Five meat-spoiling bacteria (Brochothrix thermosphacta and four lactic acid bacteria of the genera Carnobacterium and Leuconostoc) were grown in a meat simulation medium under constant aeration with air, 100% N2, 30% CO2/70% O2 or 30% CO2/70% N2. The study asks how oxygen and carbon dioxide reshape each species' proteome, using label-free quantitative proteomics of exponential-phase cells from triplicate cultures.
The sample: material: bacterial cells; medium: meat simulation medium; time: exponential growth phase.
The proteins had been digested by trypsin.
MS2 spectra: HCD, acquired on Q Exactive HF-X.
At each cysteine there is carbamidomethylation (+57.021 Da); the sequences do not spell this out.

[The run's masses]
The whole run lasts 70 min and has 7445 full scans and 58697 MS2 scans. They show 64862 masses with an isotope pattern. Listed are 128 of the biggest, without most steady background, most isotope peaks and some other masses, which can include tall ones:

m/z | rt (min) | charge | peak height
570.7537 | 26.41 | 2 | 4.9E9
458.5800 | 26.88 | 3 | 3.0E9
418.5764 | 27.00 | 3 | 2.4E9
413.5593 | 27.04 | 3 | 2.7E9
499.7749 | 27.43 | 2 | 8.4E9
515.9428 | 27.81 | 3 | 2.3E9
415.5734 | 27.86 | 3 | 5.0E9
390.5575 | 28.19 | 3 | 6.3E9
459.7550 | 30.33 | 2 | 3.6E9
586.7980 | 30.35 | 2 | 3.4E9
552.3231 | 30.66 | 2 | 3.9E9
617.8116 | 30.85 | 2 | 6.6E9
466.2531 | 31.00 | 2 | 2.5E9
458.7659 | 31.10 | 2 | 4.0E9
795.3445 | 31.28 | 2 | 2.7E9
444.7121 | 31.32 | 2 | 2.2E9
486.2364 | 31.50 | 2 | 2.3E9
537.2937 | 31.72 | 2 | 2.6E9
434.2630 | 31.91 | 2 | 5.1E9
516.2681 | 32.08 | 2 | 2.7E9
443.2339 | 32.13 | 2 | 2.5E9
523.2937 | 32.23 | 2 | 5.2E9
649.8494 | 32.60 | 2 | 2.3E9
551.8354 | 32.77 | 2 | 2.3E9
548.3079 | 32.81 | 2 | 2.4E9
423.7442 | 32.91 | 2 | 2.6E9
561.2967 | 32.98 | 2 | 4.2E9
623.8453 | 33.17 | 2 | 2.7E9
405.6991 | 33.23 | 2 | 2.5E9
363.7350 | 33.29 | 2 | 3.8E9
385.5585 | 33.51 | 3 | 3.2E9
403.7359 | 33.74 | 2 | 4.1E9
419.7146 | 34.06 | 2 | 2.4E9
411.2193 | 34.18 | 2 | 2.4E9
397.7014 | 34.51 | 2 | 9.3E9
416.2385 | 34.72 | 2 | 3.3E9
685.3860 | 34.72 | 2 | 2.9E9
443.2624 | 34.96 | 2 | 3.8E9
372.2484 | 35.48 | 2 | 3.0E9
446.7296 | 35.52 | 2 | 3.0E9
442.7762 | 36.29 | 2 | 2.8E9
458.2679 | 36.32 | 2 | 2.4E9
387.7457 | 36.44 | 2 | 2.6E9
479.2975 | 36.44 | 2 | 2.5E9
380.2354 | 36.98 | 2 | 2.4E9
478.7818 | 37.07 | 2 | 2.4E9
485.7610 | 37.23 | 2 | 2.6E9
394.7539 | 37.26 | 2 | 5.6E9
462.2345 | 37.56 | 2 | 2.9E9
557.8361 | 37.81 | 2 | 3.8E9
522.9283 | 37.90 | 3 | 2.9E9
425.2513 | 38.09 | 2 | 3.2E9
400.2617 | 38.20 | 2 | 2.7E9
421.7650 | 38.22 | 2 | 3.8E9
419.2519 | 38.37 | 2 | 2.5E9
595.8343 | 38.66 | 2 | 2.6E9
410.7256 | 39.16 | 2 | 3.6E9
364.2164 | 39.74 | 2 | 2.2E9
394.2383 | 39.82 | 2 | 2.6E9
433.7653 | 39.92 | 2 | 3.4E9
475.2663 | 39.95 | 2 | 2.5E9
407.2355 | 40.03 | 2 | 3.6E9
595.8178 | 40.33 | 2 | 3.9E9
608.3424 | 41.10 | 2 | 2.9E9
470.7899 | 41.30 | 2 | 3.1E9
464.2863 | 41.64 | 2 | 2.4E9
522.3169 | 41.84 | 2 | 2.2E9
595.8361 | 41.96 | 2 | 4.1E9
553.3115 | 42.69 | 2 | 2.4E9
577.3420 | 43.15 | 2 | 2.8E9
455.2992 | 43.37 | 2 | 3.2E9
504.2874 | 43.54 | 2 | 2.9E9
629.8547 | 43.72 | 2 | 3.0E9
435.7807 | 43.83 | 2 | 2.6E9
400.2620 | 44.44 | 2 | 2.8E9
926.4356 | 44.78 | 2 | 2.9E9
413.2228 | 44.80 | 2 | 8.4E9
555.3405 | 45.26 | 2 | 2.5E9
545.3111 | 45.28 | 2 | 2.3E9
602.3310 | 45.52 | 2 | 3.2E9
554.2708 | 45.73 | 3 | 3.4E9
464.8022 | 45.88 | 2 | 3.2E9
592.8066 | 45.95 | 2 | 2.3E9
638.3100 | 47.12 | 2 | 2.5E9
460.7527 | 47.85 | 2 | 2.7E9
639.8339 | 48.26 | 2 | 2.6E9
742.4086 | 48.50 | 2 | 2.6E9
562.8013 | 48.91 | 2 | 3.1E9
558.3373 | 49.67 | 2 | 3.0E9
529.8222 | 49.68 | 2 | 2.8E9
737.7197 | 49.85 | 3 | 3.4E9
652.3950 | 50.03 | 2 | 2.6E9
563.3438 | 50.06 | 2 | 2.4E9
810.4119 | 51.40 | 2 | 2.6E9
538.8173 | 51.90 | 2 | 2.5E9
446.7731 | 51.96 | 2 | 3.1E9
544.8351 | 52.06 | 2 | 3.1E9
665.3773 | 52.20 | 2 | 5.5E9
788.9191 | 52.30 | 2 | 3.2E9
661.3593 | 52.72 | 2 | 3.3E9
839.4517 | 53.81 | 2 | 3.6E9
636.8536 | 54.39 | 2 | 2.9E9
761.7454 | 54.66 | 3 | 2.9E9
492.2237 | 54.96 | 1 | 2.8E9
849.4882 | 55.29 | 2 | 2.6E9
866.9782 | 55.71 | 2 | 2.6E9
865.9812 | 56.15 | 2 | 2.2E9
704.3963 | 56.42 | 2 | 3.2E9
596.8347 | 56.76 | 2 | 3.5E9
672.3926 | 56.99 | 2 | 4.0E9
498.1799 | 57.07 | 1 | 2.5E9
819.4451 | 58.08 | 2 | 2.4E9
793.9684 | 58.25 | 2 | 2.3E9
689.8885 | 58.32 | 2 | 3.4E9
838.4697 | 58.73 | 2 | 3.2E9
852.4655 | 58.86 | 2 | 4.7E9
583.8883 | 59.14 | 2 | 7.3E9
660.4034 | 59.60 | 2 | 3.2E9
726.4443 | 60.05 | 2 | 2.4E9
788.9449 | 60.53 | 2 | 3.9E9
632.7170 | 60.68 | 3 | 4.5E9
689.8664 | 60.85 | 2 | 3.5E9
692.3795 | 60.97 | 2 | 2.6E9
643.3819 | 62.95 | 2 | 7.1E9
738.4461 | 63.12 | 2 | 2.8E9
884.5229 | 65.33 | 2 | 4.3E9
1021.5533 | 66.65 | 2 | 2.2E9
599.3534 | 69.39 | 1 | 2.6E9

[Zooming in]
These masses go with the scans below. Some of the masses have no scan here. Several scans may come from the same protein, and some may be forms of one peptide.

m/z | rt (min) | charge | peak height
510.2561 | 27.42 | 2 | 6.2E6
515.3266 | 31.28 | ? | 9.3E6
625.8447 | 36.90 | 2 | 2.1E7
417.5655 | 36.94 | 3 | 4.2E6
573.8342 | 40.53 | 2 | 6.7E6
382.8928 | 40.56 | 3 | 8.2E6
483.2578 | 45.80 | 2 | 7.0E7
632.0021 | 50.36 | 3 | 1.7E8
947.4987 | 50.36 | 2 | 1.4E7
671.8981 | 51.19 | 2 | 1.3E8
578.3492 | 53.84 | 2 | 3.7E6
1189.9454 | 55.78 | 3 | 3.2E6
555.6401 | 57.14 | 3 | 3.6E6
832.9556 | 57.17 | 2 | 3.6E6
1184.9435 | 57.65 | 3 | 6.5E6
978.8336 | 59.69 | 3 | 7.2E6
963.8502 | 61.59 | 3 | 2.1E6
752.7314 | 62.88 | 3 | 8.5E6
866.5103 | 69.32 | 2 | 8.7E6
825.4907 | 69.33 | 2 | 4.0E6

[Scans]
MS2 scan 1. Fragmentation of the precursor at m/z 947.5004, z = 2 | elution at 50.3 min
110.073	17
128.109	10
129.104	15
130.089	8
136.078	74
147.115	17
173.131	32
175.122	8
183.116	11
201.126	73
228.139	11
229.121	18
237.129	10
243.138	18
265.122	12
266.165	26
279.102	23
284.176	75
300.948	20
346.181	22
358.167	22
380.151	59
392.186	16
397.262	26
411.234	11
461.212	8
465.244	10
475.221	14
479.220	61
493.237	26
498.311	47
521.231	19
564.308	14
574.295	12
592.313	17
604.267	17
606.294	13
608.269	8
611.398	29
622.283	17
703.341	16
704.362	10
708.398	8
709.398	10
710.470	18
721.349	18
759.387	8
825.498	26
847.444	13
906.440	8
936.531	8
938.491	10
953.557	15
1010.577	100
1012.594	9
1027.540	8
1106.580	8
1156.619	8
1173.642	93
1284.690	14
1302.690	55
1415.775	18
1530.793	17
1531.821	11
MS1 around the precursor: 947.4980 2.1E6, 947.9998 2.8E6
Peak identities:
147.115  y1 +K
284.176  y2 +H
397.262  y3 +I
498.311  y4 +T
611.398  y5 +L
710.470  y6 +V
825.498  y7 +D
953.557  y8 +Q
1010.577  y9 +G
1173.642  y10 +Y
1302.690  y11 +E
1415.775  y12 +L
708.398  y12++
1530.793  y13 +D
847.444  y14++ +Y
201.126  b2 +VT
479.220  b4 +YD
592.313  b5 +L
721.349  b6 +E
129.104  y1-H2O
130.089  y1-NH3
266.165  y2-H2O
936.531  y8-NH3
1156.619  y10-NH3
183.116  b2-H2O
346.181  b3-H2O
461.212  b4-H2O
574.295  b5-H2O
703.341  b6-H2O
173.131  a2
564.308  a5
938.491  parent-H2O++
229.121  int(DL)
237.129  int(TY-CO)
243.138  int(LE)
265.122  int(TY)
279.102  int(YD)
358.167  int(DLE)
380.151  int(TYD)
392.186  int(YDL)
493.237  int(TYDL)
521.231  int(YDLE)
110.073  immonium H
136.078  immonium Y
Assignment: VTYDLEYGQDVLTIHK
Estimated confidence: very strong
Protein: Adenine phosphoribosyltransferase (apt, A0A1D2L5C2)

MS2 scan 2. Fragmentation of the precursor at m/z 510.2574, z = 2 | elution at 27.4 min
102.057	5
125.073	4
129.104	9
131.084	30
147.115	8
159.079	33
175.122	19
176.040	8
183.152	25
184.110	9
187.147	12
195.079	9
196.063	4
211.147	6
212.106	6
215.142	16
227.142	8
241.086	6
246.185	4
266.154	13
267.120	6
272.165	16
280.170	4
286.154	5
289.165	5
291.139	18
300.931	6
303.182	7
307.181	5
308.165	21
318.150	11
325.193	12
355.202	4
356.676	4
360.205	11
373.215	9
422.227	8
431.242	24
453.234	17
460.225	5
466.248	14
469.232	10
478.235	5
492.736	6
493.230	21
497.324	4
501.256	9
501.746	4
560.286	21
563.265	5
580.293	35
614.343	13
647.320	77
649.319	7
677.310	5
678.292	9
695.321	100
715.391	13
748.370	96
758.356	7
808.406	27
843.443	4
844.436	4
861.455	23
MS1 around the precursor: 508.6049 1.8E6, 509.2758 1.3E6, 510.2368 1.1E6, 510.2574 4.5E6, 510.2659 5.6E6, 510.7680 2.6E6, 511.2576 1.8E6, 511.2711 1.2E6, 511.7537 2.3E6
Peak identities:
175.122  y1 +R
303.182  y2 +Q
466.248  y3 +Y
580.293  y4 +N
695.321  y5 +N[+0.9840]
808.406  y6 +I
453.234  y7++ +P
212.106  b2 +NP
325.193  b3 +I
286.154  y2-NH3
563.265  y4-NH3
678.292  y5-NH3
195.079  b2-NH3
307.181  b3-H2O
308.165  b3-NH3
184.110  a2
501.256  parent-H2O++
501.746  parent-NH3++
Assignment: NPIN[+0.9840]NYQR
Estimated confidence: very strong
Protein: Catalase (CNY62_08545, A0A1D2LC32)

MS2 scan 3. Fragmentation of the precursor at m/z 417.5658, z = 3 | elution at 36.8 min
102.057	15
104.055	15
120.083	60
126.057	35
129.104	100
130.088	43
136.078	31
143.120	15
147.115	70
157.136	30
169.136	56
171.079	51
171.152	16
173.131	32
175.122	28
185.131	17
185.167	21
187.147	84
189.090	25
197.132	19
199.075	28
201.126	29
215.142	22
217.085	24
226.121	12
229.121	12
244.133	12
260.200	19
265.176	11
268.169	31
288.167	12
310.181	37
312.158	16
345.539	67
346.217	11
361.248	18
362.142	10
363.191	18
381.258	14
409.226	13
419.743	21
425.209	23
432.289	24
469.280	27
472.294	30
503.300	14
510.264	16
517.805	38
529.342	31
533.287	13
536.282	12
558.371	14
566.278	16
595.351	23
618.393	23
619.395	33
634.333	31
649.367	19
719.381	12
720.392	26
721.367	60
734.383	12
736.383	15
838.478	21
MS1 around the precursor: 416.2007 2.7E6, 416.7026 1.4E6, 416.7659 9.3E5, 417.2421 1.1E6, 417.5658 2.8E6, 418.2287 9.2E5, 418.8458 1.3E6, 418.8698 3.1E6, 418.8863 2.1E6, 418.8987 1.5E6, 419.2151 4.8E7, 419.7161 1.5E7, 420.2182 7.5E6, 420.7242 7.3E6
Peak identities:
147.115  y1 +K
260.200  y2 +L
361.248  y3 +T
432.289  y4 +A
595.351  y5 +Y
838.478  y7 +DK
419.743  y7++
469.280  y8++ +V
517.805  y9++ +P
345.539  y9+++
217.085  b2 +ES
129.104  y1-H2O
130.088  y1-NH3
199.075  b2-H2O
102.057  a1
189.090  a2
312.158  int(PVD)
136.078  immonium Y
Assignment: ESPVDKYATLK
Estimated confidence: very strong
Protein: Catalase (CNY62_08545, A0A1D2LC32)

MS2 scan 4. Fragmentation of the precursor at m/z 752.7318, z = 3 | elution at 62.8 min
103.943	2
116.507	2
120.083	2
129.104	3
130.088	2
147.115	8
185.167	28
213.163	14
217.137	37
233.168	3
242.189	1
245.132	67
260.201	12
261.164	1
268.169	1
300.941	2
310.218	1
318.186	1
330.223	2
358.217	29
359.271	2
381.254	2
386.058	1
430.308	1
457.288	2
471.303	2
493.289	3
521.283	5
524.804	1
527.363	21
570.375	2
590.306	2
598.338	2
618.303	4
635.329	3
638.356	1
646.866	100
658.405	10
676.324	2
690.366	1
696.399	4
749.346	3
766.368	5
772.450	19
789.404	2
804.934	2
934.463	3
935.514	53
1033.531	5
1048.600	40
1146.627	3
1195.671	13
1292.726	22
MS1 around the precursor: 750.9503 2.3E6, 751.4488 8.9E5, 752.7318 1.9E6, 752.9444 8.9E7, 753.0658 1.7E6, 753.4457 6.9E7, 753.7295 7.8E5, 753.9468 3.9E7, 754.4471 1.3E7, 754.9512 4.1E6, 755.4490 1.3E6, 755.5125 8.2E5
Peak identities:
147.115  y1 +K
260.201  y2 +I
359.271  y3 +V
430.308  y4 +A
527.363  y5 +P
129.104  y1-H2O
130.088  y1-NH3
242.189  y2-H2O
Assignment: EKSTELSMMDGYTQKPAVIK
Estimated confidence: strong

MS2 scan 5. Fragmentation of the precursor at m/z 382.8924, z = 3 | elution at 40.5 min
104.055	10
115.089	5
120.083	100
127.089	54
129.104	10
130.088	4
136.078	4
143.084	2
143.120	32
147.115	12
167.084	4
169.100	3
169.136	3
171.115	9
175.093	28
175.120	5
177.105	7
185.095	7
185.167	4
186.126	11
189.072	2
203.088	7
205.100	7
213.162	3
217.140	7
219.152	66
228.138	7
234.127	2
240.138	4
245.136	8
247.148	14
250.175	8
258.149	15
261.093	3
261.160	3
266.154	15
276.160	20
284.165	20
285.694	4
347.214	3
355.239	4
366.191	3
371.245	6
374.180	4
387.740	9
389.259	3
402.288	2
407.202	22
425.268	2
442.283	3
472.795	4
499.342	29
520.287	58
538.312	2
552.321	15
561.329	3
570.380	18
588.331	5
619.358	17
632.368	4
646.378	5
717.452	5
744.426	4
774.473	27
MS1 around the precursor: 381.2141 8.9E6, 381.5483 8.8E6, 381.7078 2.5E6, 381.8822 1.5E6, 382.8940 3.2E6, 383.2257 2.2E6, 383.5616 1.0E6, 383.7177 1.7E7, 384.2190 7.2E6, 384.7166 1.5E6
Peak identities:
147.115  y1 +K
402.288  y3 +VR
499.342  y4 +P
250.175  y4++
570.380  y5 +A
285.694  y5++
717.452  y6 +F
774.473  y7 +G
387.740  y7++
472.795  y9++ +GI
538.312  y10++ +M
203.088  b2 +AM
129.104  y1-H2O
130.088  y1-NH3
175.093  a2
228.138  int(GIG)
104.055  immonium M
120.083  immonium F
Assignment: AMGIGFAPVRK
Estimated confidence: very strong
Protein: Adenine phosphoribosyltransferase (apt, A0A1D2L5C2)

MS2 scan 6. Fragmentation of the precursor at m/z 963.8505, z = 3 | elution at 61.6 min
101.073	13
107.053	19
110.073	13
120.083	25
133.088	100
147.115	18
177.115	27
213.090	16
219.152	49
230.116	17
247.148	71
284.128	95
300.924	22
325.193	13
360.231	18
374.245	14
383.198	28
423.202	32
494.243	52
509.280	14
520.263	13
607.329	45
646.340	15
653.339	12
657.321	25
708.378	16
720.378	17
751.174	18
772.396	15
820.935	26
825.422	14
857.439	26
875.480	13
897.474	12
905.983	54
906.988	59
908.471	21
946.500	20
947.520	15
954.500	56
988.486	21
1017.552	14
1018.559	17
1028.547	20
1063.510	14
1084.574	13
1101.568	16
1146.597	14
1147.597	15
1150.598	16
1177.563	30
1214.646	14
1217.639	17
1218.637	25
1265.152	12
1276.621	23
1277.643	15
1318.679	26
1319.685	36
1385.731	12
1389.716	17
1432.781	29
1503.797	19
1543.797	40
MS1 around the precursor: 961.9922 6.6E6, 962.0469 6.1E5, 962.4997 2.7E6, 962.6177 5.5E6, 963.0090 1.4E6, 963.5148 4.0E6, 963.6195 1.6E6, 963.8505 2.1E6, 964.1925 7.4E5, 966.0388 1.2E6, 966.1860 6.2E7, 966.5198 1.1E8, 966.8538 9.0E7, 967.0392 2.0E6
Peak identities:
147.115  y1 +K
509.280  y5
646.340  y6 +H
1063.510  y10
1177.563  y11 +N
1276.621  y12 +V
1389.716  y13 +I
906.988  y18++
1150.598  y22++
1265.152  y24++ +TQ
247.148  b2 +FV
360.231  b3 +I
219.152  a2
325.193  int(PLGG)
101.073  immonium Q
110.073  immonium H
120.083  immonium F
Assignment: FVITQMLN[+0.9840]QPLGGVIVNCGSIHSFAGK picked at isotope +1
Estimated confidence: weak
Alternatives: FVITQMLNQ[+0.9840]PLGGVIVNCGSIHSFAGK picked at isotope +1 (very weak); FVITQMLNQPLGGVIVNCGSIHSFAGK picked at isotope +2 (very weak)
Protein: NAD(P)-dependent oxidoreductase (CNY62_07870, A0A1D2LFG5)

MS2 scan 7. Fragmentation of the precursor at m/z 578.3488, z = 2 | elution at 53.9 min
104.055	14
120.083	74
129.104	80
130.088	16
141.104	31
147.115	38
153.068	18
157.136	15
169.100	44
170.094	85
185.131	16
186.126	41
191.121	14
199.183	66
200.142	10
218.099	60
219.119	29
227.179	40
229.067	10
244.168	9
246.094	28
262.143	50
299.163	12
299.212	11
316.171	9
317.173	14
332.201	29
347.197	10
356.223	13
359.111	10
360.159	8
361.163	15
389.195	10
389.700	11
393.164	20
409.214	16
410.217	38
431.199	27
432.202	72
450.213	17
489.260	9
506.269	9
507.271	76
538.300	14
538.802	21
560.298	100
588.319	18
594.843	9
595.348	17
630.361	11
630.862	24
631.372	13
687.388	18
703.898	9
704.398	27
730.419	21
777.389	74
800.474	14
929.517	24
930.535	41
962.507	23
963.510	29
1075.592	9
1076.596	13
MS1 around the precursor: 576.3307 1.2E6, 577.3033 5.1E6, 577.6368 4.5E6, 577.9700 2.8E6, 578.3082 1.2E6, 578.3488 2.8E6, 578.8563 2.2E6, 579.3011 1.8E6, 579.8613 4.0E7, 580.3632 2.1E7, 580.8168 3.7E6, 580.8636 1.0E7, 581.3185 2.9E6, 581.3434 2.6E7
Peak identities:
588.319  y5
687.388  y6 +V
800.474  y7 +L
929.517  y8 +E
227.179  b2 +LL
356.223  b3 +E
199.183  a2
Assignment: LLELVELNGR
Estimated confidence: moderate
Protein: Adenine phosphoribosyltransferase (apt, A0A1D2L5C2), if the peptide is right

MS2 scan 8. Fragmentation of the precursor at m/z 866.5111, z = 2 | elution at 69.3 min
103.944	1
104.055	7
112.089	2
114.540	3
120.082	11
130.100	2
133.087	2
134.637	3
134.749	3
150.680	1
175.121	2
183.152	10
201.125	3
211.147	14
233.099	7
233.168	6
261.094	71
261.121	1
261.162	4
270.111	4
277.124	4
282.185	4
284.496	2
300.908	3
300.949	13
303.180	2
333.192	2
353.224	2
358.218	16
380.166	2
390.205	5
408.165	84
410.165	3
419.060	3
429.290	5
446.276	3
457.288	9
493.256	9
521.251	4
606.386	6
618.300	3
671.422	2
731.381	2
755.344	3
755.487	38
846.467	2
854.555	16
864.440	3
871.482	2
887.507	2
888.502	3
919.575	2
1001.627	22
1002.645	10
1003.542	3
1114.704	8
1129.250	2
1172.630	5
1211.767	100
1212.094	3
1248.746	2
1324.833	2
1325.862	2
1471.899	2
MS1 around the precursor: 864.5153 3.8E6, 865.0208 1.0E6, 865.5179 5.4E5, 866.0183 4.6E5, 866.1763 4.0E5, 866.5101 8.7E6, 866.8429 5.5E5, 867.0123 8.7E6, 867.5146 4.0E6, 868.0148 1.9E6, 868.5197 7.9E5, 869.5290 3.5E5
Peak identities:
175.121  y1 +R
333.192  y3 +GT
446.276  y4 +I
755.487  y7 +PLV
854.555  y8 +V
1001.627  y9 +F
1114.704  y10 +L
1211.767  y11 +P
606.386  y11++
1324.833  y12 +L
1471.899  y13 +F
261.094  b2 +ME
408.165  b3 +F
521.251  b4 +L
618.300  b5 +P
731.381  b6 +L
233.099  a2
380.166  a3
493.256  a4
183.152  int(LP-CO)
211.147  int(LP)
233.168  int(FL-CO)
261.162  int(FL)
277.124  int(EF)
358.218  int(FLP)
390.205  int(EFL)
457.288  int(PLFV)
104.055  immonium M
112.089  immonium R-NH3
120.082  immonium F
Assignment: MEFLPLFVPLVIGTR
Estimated confidence: very strong
Protein: PDZ domain-containing protein (CNY62_07095, A0A1D2LB17)

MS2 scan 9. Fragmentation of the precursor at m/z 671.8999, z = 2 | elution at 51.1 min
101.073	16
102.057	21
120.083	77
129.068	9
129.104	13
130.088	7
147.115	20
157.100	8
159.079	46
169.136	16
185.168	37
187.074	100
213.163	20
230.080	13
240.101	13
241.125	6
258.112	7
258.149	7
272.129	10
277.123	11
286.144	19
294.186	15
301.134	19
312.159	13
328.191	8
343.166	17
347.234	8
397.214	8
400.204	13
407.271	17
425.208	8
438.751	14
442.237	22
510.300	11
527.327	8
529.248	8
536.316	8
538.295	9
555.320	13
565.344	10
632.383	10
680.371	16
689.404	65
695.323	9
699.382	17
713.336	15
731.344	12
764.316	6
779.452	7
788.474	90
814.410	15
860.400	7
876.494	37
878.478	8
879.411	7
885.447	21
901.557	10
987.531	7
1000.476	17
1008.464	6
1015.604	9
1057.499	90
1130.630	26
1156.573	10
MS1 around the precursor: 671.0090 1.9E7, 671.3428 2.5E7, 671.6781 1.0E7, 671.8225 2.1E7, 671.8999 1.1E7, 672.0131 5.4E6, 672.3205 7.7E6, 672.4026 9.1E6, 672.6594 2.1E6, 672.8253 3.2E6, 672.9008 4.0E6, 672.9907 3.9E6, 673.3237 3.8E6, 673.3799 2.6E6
Peak identities:
632.383  y6
689.404  y7 +G
788.474  y8 +V
901.557  y9 +I
1015.604  y10 +N
1130.630  y11 +D
213.163  b2 +LV
328.191  b3 +D
442.237  b4 +N
555.320  b5 +I
425.208  b4-NH3
538.295  b5-NH3
185.168  a2
527.327  a5
258.149  int(GLS)
Assignment: LVDNIVGGLSTVR
Estimated confidence: very strong
Protein: Catalase (CNY62_08545, A0A1D2LC32)
Further peaks fit a co-eluting peptide: DAVGDADYELFK, charge 2, m/z 671.82; its peaks: y1 147.115, b2 187.074, b3 286.144, y2 294.186, b4 343.166, y3 407.271, y4 536.316, y5 699.382, y6 814.410, y7 885.447, y8 1000.476, y9 1057.499, y10 1156.573

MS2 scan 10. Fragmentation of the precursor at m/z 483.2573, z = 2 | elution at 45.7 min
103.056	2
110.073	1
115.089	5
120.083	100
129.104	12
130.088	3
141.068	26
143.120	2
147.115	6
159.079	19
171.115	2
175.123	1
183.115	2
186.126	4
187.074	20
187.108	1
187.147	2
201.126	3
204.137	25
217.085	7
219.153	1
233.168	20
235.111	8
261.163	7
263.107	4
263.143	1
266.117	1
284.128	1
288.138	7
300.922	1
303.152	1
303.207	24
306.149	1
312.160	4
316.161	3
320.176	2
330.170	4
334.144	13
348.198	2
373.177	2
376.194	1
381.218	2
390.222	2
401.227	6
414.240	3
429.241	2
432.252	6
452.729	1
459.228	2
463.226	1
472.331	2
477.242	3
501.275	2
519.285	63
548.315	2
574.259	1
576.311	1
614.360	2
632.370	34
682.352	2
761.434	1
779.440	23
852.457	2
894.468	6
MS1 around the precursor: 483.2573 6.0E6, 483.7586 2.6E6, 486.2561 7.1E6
Peak identities:
147.115  y1 +K
204.137  y2 +G
303.207  y3 +V
432.252  y4 +E
519.285  y5 +S
632.370  y6 +L
779.440  y7 +F
390.222  y7++
894.468  y8 +D
187.074  b2 +AD
334.144  b3 +F
129.104  y1-H2O
130.088  y1-NH3
186.126  y2-H2O
187.108  y2-NH3
414.240  y4-H2O
501.275  y5-H2O
614.360  y6-H2O
761.434  y7-H2O
381.218  y7-H2O++
159.079  a2
306.149  a3
183.115  int(LS-H2O)
201.126  int(LS)
217.085  int(SE)
233.168  int(FL-CO)
235.111  int(DF-CO)
261.163  int(FL)
263.107  int(DF)
312.160  int(LSE-H2O)
330.170  int(LSE)
348.198  int(FLS)
373.177  int(SEVG)
376.194  int(DFL)
429.241  int(LSEV)
463.226  int(DFLS)
477.242  int(FLSE)
120.083  immonium F
Assignment: ADFLSEVGK
Estimated confidence: very strong
Protein: Catalase (CNY62_08545, A0A1D2LC32)

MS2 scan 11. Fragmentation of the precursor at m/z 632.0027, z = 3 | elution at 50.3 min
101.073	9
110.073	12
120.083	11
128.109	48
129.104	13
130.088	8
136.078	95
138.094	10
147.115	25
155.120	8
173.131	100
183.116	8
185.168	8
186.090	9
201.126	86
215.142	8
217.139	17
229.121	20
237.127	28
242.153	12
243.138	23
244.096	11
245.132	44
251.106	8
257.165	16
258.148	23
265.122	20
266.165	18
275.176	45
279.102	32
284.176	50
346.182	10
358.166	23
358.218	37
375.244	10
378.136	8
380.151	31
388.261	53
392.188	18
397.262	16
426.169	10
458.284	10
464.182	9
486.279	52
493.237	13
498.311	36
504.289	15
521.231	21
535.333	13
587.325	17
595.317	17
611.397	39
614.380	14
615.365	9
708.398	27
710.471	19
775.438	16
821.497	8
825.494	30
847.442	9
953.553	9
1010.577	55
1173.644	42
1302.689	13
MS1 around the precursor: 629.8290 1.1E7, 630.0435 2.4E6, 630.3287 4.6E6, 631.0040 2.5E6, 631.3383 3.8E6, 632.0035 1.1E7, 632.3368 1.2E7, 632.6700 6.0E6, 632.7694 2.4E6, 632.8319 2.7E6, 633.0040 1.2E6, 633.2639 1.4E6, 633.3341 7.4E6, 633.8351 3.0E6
Same neutral mass as scan 1, in a different charge state and at about the same time. Shared peaks include that scan's y5, y6, y7, y8, y9, y10, y11 and y14++.
Peak identities:
147.115  y1 +K
284.176  y2 +H
397.262  y3 +I
498.311  y4 +T
611.397  y5 +L
710.471  y6 +V
825.494  y7 +D
953.553  y8 +Q
1010.577  y9 +G
1173.644  y10 +Y
587.325  y10++
1302.689  y11 +E
847.442  y14++ +YDL
201.126  b2 +VT
129.104  y1-H2O
130.088  y1-NH3
266.165  y2-H2O
183.116  b2-H2O
346.182  b3-H2O
173.131  a2
186.090  int(GQ)
215.142  int(LT)
229.121  int(DL)
237.127  int(TY-CO)
243.138  int(LE)
244.096  int(QD)
251.106  int(YD-CO)
265.122  int(TY)
279.102  int(YD)
358.166  int(DLE)
380.151  int(TYD)
392.188  int(YDL)
464.182  int(YGQD)
493.237  int(TYDL)
521.231  int(YDLE)
101.073  immonium Q
110.073  immonium H
136.078  immonium Y
Assignment: VTYDLEYGQDVLTIHK
Estimated confidence: very strong
Protein: Adenine phosphoribosyltransferase (apt, A0A1D2L5C2)

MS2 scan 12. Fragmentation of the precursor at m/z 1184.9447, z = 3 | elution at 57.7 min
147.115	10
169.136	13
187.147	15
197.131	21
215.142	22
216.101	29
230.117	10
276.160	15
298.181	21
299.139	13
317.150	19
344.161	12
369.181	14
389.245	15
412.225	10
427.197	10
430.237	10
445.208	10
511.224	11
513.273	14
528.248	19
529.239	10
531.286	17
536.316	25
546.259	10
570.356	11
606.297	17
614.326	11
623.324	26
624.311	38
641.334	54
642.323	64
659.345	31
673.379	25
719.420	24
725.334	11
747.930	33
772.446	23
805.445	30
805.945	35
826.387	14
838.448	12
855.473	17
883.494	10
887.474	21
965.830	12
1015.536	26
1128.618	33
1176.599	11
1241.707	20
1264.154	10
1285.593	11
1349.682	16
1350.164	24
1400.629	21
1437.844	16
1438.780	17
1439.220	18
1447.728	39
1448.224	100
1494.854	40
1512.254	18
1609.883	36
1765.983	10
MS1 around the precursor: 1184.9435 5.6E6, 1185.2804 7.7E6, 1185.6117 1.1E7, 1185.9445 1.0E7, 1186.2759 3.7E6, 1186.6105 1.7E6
Peak identities:
147.115  y1 +K
276.160  y2 +E
389.245  y3 +I
536.316  y4 +F
673.379  y5 +H
772.446  y6 +V
887.474  y7 +D
1015.536  y8 +Q
1128.618  y9 +L
1241.707  y10 +L
1437.844  y12 +PV
719.420  y12++
1494.854  y13 +G
747.930  y13++
1609.883  y14 +N[+0.9840]
805.445  y14++
1765.983  y16 +GV
883.494  y16++
1349.682  y25++
215.142  b2 +LT
430.237  b4 +TN
531.286  b5 +T
659.345  b7 +GA
855.473  b9 +PV
1439.220  y27-NH3++
197.131  b2-H2O
298.181  b3-H2O
412.225  b4-H2O
513.273  b5-H2O
641.334  b7-H2O
642.323  b7-NH3
838.448  b9-NH3
187.147  a2
216.101  int(TN)
230.117  int(TGA)
299.139  int(TTN-H2O)
317.150  int(TTN)
344.161  int(QNT)
369.181  int(PVGD)
805.945  y14++ M+1
Assignment: LTTNTGAPVGDNQNTMTAGVN[+0.9840]GPVLLQDVHFIEK
Estimated confidence: very strong
Protein: Catalase (CNY62_08545, A0A1D2LC32)

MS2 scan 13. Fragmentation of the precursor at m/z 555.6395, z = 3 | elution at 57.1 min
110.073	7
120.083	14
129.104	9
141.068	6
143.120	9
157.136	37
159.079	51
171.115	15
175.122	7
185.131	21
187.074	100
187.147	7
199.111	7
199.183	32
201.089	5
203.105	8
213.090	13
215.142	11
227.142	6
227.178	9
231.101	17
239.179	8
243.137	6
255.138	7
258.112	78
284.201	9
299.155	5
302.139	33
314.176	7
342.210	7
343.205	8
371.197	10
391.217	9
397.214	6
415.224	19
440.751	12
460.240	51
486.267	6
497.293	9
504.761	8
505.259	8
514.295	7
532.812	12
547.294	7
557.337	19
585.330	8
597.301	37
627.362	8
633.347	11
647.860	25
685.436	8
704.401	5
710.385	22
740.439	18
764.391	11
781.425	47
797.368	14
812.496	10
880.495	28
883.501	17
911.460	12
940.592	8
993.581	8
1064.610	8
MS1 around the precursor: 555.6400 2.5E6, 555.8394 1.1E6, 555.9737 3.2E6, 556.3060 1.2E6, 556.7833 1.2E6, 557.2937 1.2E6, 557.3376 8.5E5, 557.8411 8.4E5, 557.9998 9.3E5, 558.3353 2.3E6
Peak identities:
175.122  y1 +R
460.240  y4 +PMG
597.301  y5 +H
299.155  y5++
710.385  y6 +L
781.425  y7 +A
391.217  y7++
880.495  y8 +V
440.751  y8++
993.581  y9 +L
497.293  y9++
1064.610  y10 +A
532.812  y10++
647.860  y12++ +TE
704.401  y13++ +I
187.074  b2 +DA
258.112  b3 +A
371.197  b4 +I
764.391  y7-NH3
159.079  a2
343.205  a4
143.120  int(VA-CO)
157.136  int(AI-CO)
171.115  int(VA)
185.131  int(AI)
187.147  int(IT-CO)
201.089  int(EA)
203.105  int(TE-CO)
213.090  int(TE-H2O)
215.142  int(IT)
231.101  int(TE)
284.201  int(ALV)
302.139  int(TEA)
314.176  int(EAL)
415.224  int(AITE)
110.073  immonium H
Assignment: DAAITEALVALHPMGR
Estimated confidence: very strong
Protein: NAD(P)-dependent oxidoreductase (CNY62_07870, A0A1D2LFG5)

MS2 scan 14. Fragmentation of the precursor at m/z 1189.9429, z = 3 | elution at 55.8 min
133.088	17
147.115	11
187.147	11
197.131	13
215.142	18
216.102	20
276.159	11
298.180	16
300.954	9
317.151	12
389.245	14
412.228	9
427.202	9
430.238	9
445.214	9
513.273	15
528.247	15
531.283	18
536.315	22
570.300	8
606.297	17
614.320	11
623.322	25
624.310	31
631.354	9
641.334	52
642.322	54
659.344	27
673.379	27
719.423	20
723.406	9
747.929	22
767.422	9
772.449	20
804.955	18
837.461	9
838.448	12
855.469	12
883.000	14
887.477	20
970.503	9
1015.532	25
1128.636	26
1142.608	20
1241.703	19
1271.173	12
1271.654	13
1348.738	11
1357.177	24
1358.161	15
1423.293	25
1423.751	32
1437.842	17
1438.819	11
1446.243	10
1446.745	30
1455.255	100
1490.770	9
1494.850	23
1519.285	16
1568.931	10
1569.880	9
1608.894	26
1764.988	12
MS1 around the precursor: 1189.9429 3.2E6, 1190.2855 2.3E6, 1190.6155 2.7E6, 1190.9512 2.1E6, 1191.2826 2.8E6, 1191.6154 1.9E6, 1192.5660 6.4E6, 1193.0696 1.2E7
Against scan 12, the neutral mass is about 14.99 Da heavier. The peaks in common include scan 12's y7, y8, y9, y10, y12, y12++, y13 and y13++. Shifted by that mass, divided by the ion's charge: scan 12's y25++ to 1357.177.
Peak identities:
147.115  y1 +K
276.159  y2 +E
389.245  y3 +I
536.315  y4 +F
673.379  y5 +H
772.449  y6 +V
887.477  y7 +D
1015.532  y8 +Q
1128.636  y9 +L
1241.703  y10 +L
1437.842  y12 +PV
719.423  y12++
1494.850  y13 +G
747.929  y13++
1608.894  y14 +N
804.955  y14++
1764.988  y16 +GV
883.000  y16++
1271.173  y23++
1357.177  y25++ +GD
1455.255  y27++ +PV
1490.770  y28++ +A
1519.285  y29++ +G
215.142  b2 +LT
430.238  b4 +TN
531.283  b5 +T
659.344  b7 +GA
855.469  b9 +PV
1446.243  y27-H2O++
1446.745  y27-NH3++
197.131  b2-H2O
298.180  b3-H2O
412.228  b4-H2O
513.273  b5-H2O
570.300  b6-H2O
641.334  b7-H2O
642.322  b7-NH3
837.461  b9-H2O
838.448  b9-NH3
187.147  a2
631.354  a7
216.102  int(TN)
317.151  int(TTN)
Assignment: LTTNTGAPVGDNQNTM[+15.9949]TAGVNGPVLLQDVHFIEK
Estimated confidence: very strong
Protein: Catalase (CNY62_08545, A0A1D2LC32)

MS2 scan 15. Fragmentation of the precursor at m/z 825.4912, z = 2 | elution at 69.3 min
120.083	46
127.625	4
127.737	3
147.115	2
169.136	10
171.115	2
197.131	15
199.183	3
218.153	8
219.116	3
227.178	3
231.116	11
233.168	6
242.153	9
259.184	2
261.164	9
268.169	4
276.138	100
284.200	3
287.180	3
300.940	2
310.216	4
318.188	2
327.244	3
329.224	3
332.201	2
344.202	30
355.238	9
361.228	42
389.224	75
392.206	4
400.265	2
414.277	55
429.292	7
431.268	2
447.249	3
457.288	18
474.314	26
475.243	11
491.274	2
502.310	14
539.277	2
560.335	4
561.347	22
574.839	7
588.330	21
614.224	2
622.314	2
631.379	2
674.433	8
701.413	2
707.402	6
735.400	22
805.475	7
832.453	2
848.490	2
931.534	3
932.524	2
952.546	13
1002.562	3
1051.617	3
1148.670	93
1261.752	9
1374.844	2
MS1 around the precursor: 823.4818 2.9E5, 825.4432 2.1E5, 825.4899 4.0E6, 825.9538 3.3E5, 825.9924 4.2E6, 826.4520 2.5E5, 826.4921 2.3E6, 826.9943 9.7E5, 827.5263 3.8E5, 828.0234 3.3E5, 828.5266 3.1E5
Peak identities:
147.115  y1 +K
218.153  y2 +A
414.277  y4 +PV
561.347  y5 +F
674.433  y6 +L
805.475  y7 +M
952.546  y8 +F
1051.617  y9 +V
1148.670  y10 +P
574.839  y10++
1261.752  y11 +L
631.379  y11++
1374.844  y12 +L
276.138  b3 +GAF
389.224  b4 +L
502.310  b5 +L
361.228  a4
474.314  a5
169.136  int(PV-CO)
171.115  int(VA)
197.131  int(PV)
199.183  int(LL-CO)
219.116  int(AF)
227.178  int(LL)
233.168  int(FL-CO)
261.164  int(FL)
268.169  int(PVA)
310.216  int(LPV)
332.201  int(AFL)
344.202  int(PVF)
392.206  int(FML)
457.288  int(LPVF)
475.243  int(PVFM)
491.274  int(VFML)
539.277  int(FMLF)
588.330  int(PVFML)
735.400  int(PVFMLF)
120.083  immonium F
Assignment: GAFLLPVFMLFPVAK
Estimated confidence: very strong
Protein: PDZ domain-containing protein (CNY62_07095, A0A1D2LB17)

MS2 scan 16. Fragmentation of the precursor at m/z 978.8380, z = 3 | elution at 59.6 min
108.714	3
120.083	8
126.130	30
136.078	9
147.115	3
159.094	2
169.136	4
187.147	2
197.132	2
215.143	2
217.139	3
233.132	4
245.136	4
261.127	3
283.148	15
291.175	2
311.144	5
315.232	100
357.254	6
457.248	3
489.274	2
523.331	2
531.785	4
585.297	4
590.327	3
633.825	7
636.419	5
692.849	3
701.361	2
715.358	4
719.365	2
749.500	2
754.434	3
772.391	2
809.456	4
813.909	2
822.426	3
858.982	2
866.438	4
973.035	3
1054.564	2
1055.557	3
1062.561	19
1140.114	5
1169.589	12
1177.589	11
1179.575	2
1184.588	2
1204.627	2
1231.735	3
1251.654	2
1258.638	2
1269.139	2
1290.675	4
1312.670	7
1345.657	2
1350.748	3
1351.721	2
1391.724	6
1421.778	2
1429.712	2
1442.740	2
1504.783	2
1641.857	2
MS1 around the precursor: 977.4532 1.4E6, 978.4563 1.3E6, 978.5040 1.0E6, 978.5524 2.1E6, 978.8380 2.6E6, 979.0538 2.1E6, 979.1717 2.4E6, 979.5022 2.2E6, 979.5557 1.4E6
Peak identities:
147.115  y1 +K
357.254  y3 +PL
1231.735  y10
809.456  y14++
858.982  y15++ +V
973.035  y17++ +DL
1054.564  y18++ +Y
1140.114  y20++ +GN
1204.627  y21++ +E
1269.139  y22++ +E
1312.670  y23++ +S
311.144  b2 +FY
283.148  a2
120.083  immonium F
136.078  immonium Y
Assignment: FYSEEGNYDLVGNNTPVFFIRDPLK
Estimated confidence: strong
Protein: Catalase (CNY62_08545, A0A1D2LC32)
Further peaks fit a co-eluting peptide: RLGVQAEWDNPYITLDPVFESNEIK, charge 3, m/z 978.49; its peaks: y6 719.365, b7 754.434, y7 866.438, y9 1062.561, b10 1169.589, y10 1177.589, y11 1290.675, y12 1391.724, b12 1429.712

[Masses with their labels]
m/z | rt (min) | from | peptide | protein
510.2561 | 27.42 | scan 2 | NPIN[+0.9840]NYQR | Catalase (A0A1D2LC32)
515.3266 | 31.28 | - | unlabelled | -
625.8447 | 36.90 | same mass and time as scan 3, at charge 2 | ESPVDKYATLK | Catalase (A0A1D2LC32)
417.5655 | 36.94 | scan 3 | ESPVDKYATLK | Catalase (A0A1D2LC32)
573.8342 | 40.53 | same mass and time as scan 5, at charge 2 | AMGIGFAPVRK | apt
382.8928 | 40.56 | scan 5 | AMGIGFAPVRK | apt
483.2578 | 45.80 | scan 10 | ADFLSEVGK | Catalase (A0A1D2LC32)
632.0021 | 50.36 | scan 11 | VTYDLEYGQDVLTIHK | apt
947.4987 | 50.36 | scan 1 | VTYDLEYGQDVLTIHK | apt
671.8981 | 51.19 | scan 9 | LVDNIVGGLSTVR | Catalase (A0A1D2LC32)
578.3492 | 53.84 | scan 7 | LLELVELNGR (uncertain) | apt, if the peptide is right
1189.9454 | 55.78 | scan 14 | LTTNTGAPVGDNQNTM[+15.9949]TAGVNGPVLLQDVHFIEK | Catalase (A0A1D2LC32)
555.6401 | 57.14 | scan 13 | DAAITEALVALHPMGR | NAD(P)-dependent oxidoreductase (A0A1D2LFG5)
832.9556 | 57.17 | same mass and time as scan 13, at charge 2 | DAAITEALVALHPMGR | NAD(P)-dependent oxidoreductase (A0A1D2LFG5)
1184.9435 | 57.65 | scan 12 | LTTNTGAPVGDNQNTMTAGVN[+0.9840]GPVLLQDVHFIEK | Catalase (A0A1D2LC32)
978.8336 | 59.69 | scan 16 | FYSEEGNYDLVGNNTPVFFIRDPLK | Catalase (A0A1D2LC32)
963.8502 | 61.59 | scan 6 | FVITQMLN[+0.9840]QPLGGVIVNCGSIHSFAGK picked at isotope +1 (uncertain) | NAD(P)-dependent oxidoreductase (A0A1D2LFG5)
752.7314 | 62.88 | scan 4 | EKSTELSMMDGYTQKPAVIK | -
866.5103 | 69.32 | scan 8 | MEFLPLFVPLVIGTR | PDZ domain-containing protein (A0A1D2LB17)
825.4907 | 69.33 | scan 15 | GAFLLPVFMLFPVAK | PDZ domain-containing protein (A0A1D2LB17)

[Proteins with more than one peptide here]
- Scans 1, 5 and 11: 2 peptides of Adenine phosphoribosyltransferase (apt, A0A1D2L5C2). These scans cover residues 72-82 and 93-108 of its 173 residues. Scan 7 may belong here too.
- Scans 2, 3, 9, 10, 12, 14 and 16: 6 peptides of Catalase (CNY62_08545, A0A1D2LC32). These scans cover residues 9-42, 79-87, 118-142, 362-369, 395-405 and 439-451 of its 486 residues.
- Scans 6 and 13: 2 peptides of NAD(P)-dependent oxidoreductase (CNY62_07870, A0A1D2LFG5). These scans cover residues 122-148 and 196-211 of its 247 residues.
- Scans 8 and 15: 2 peptides of PDZ domain-containing protein (CNY62_07095, A0A1D2LB17). These scans cover residues 188-202 and 220-234 of its 402 residues.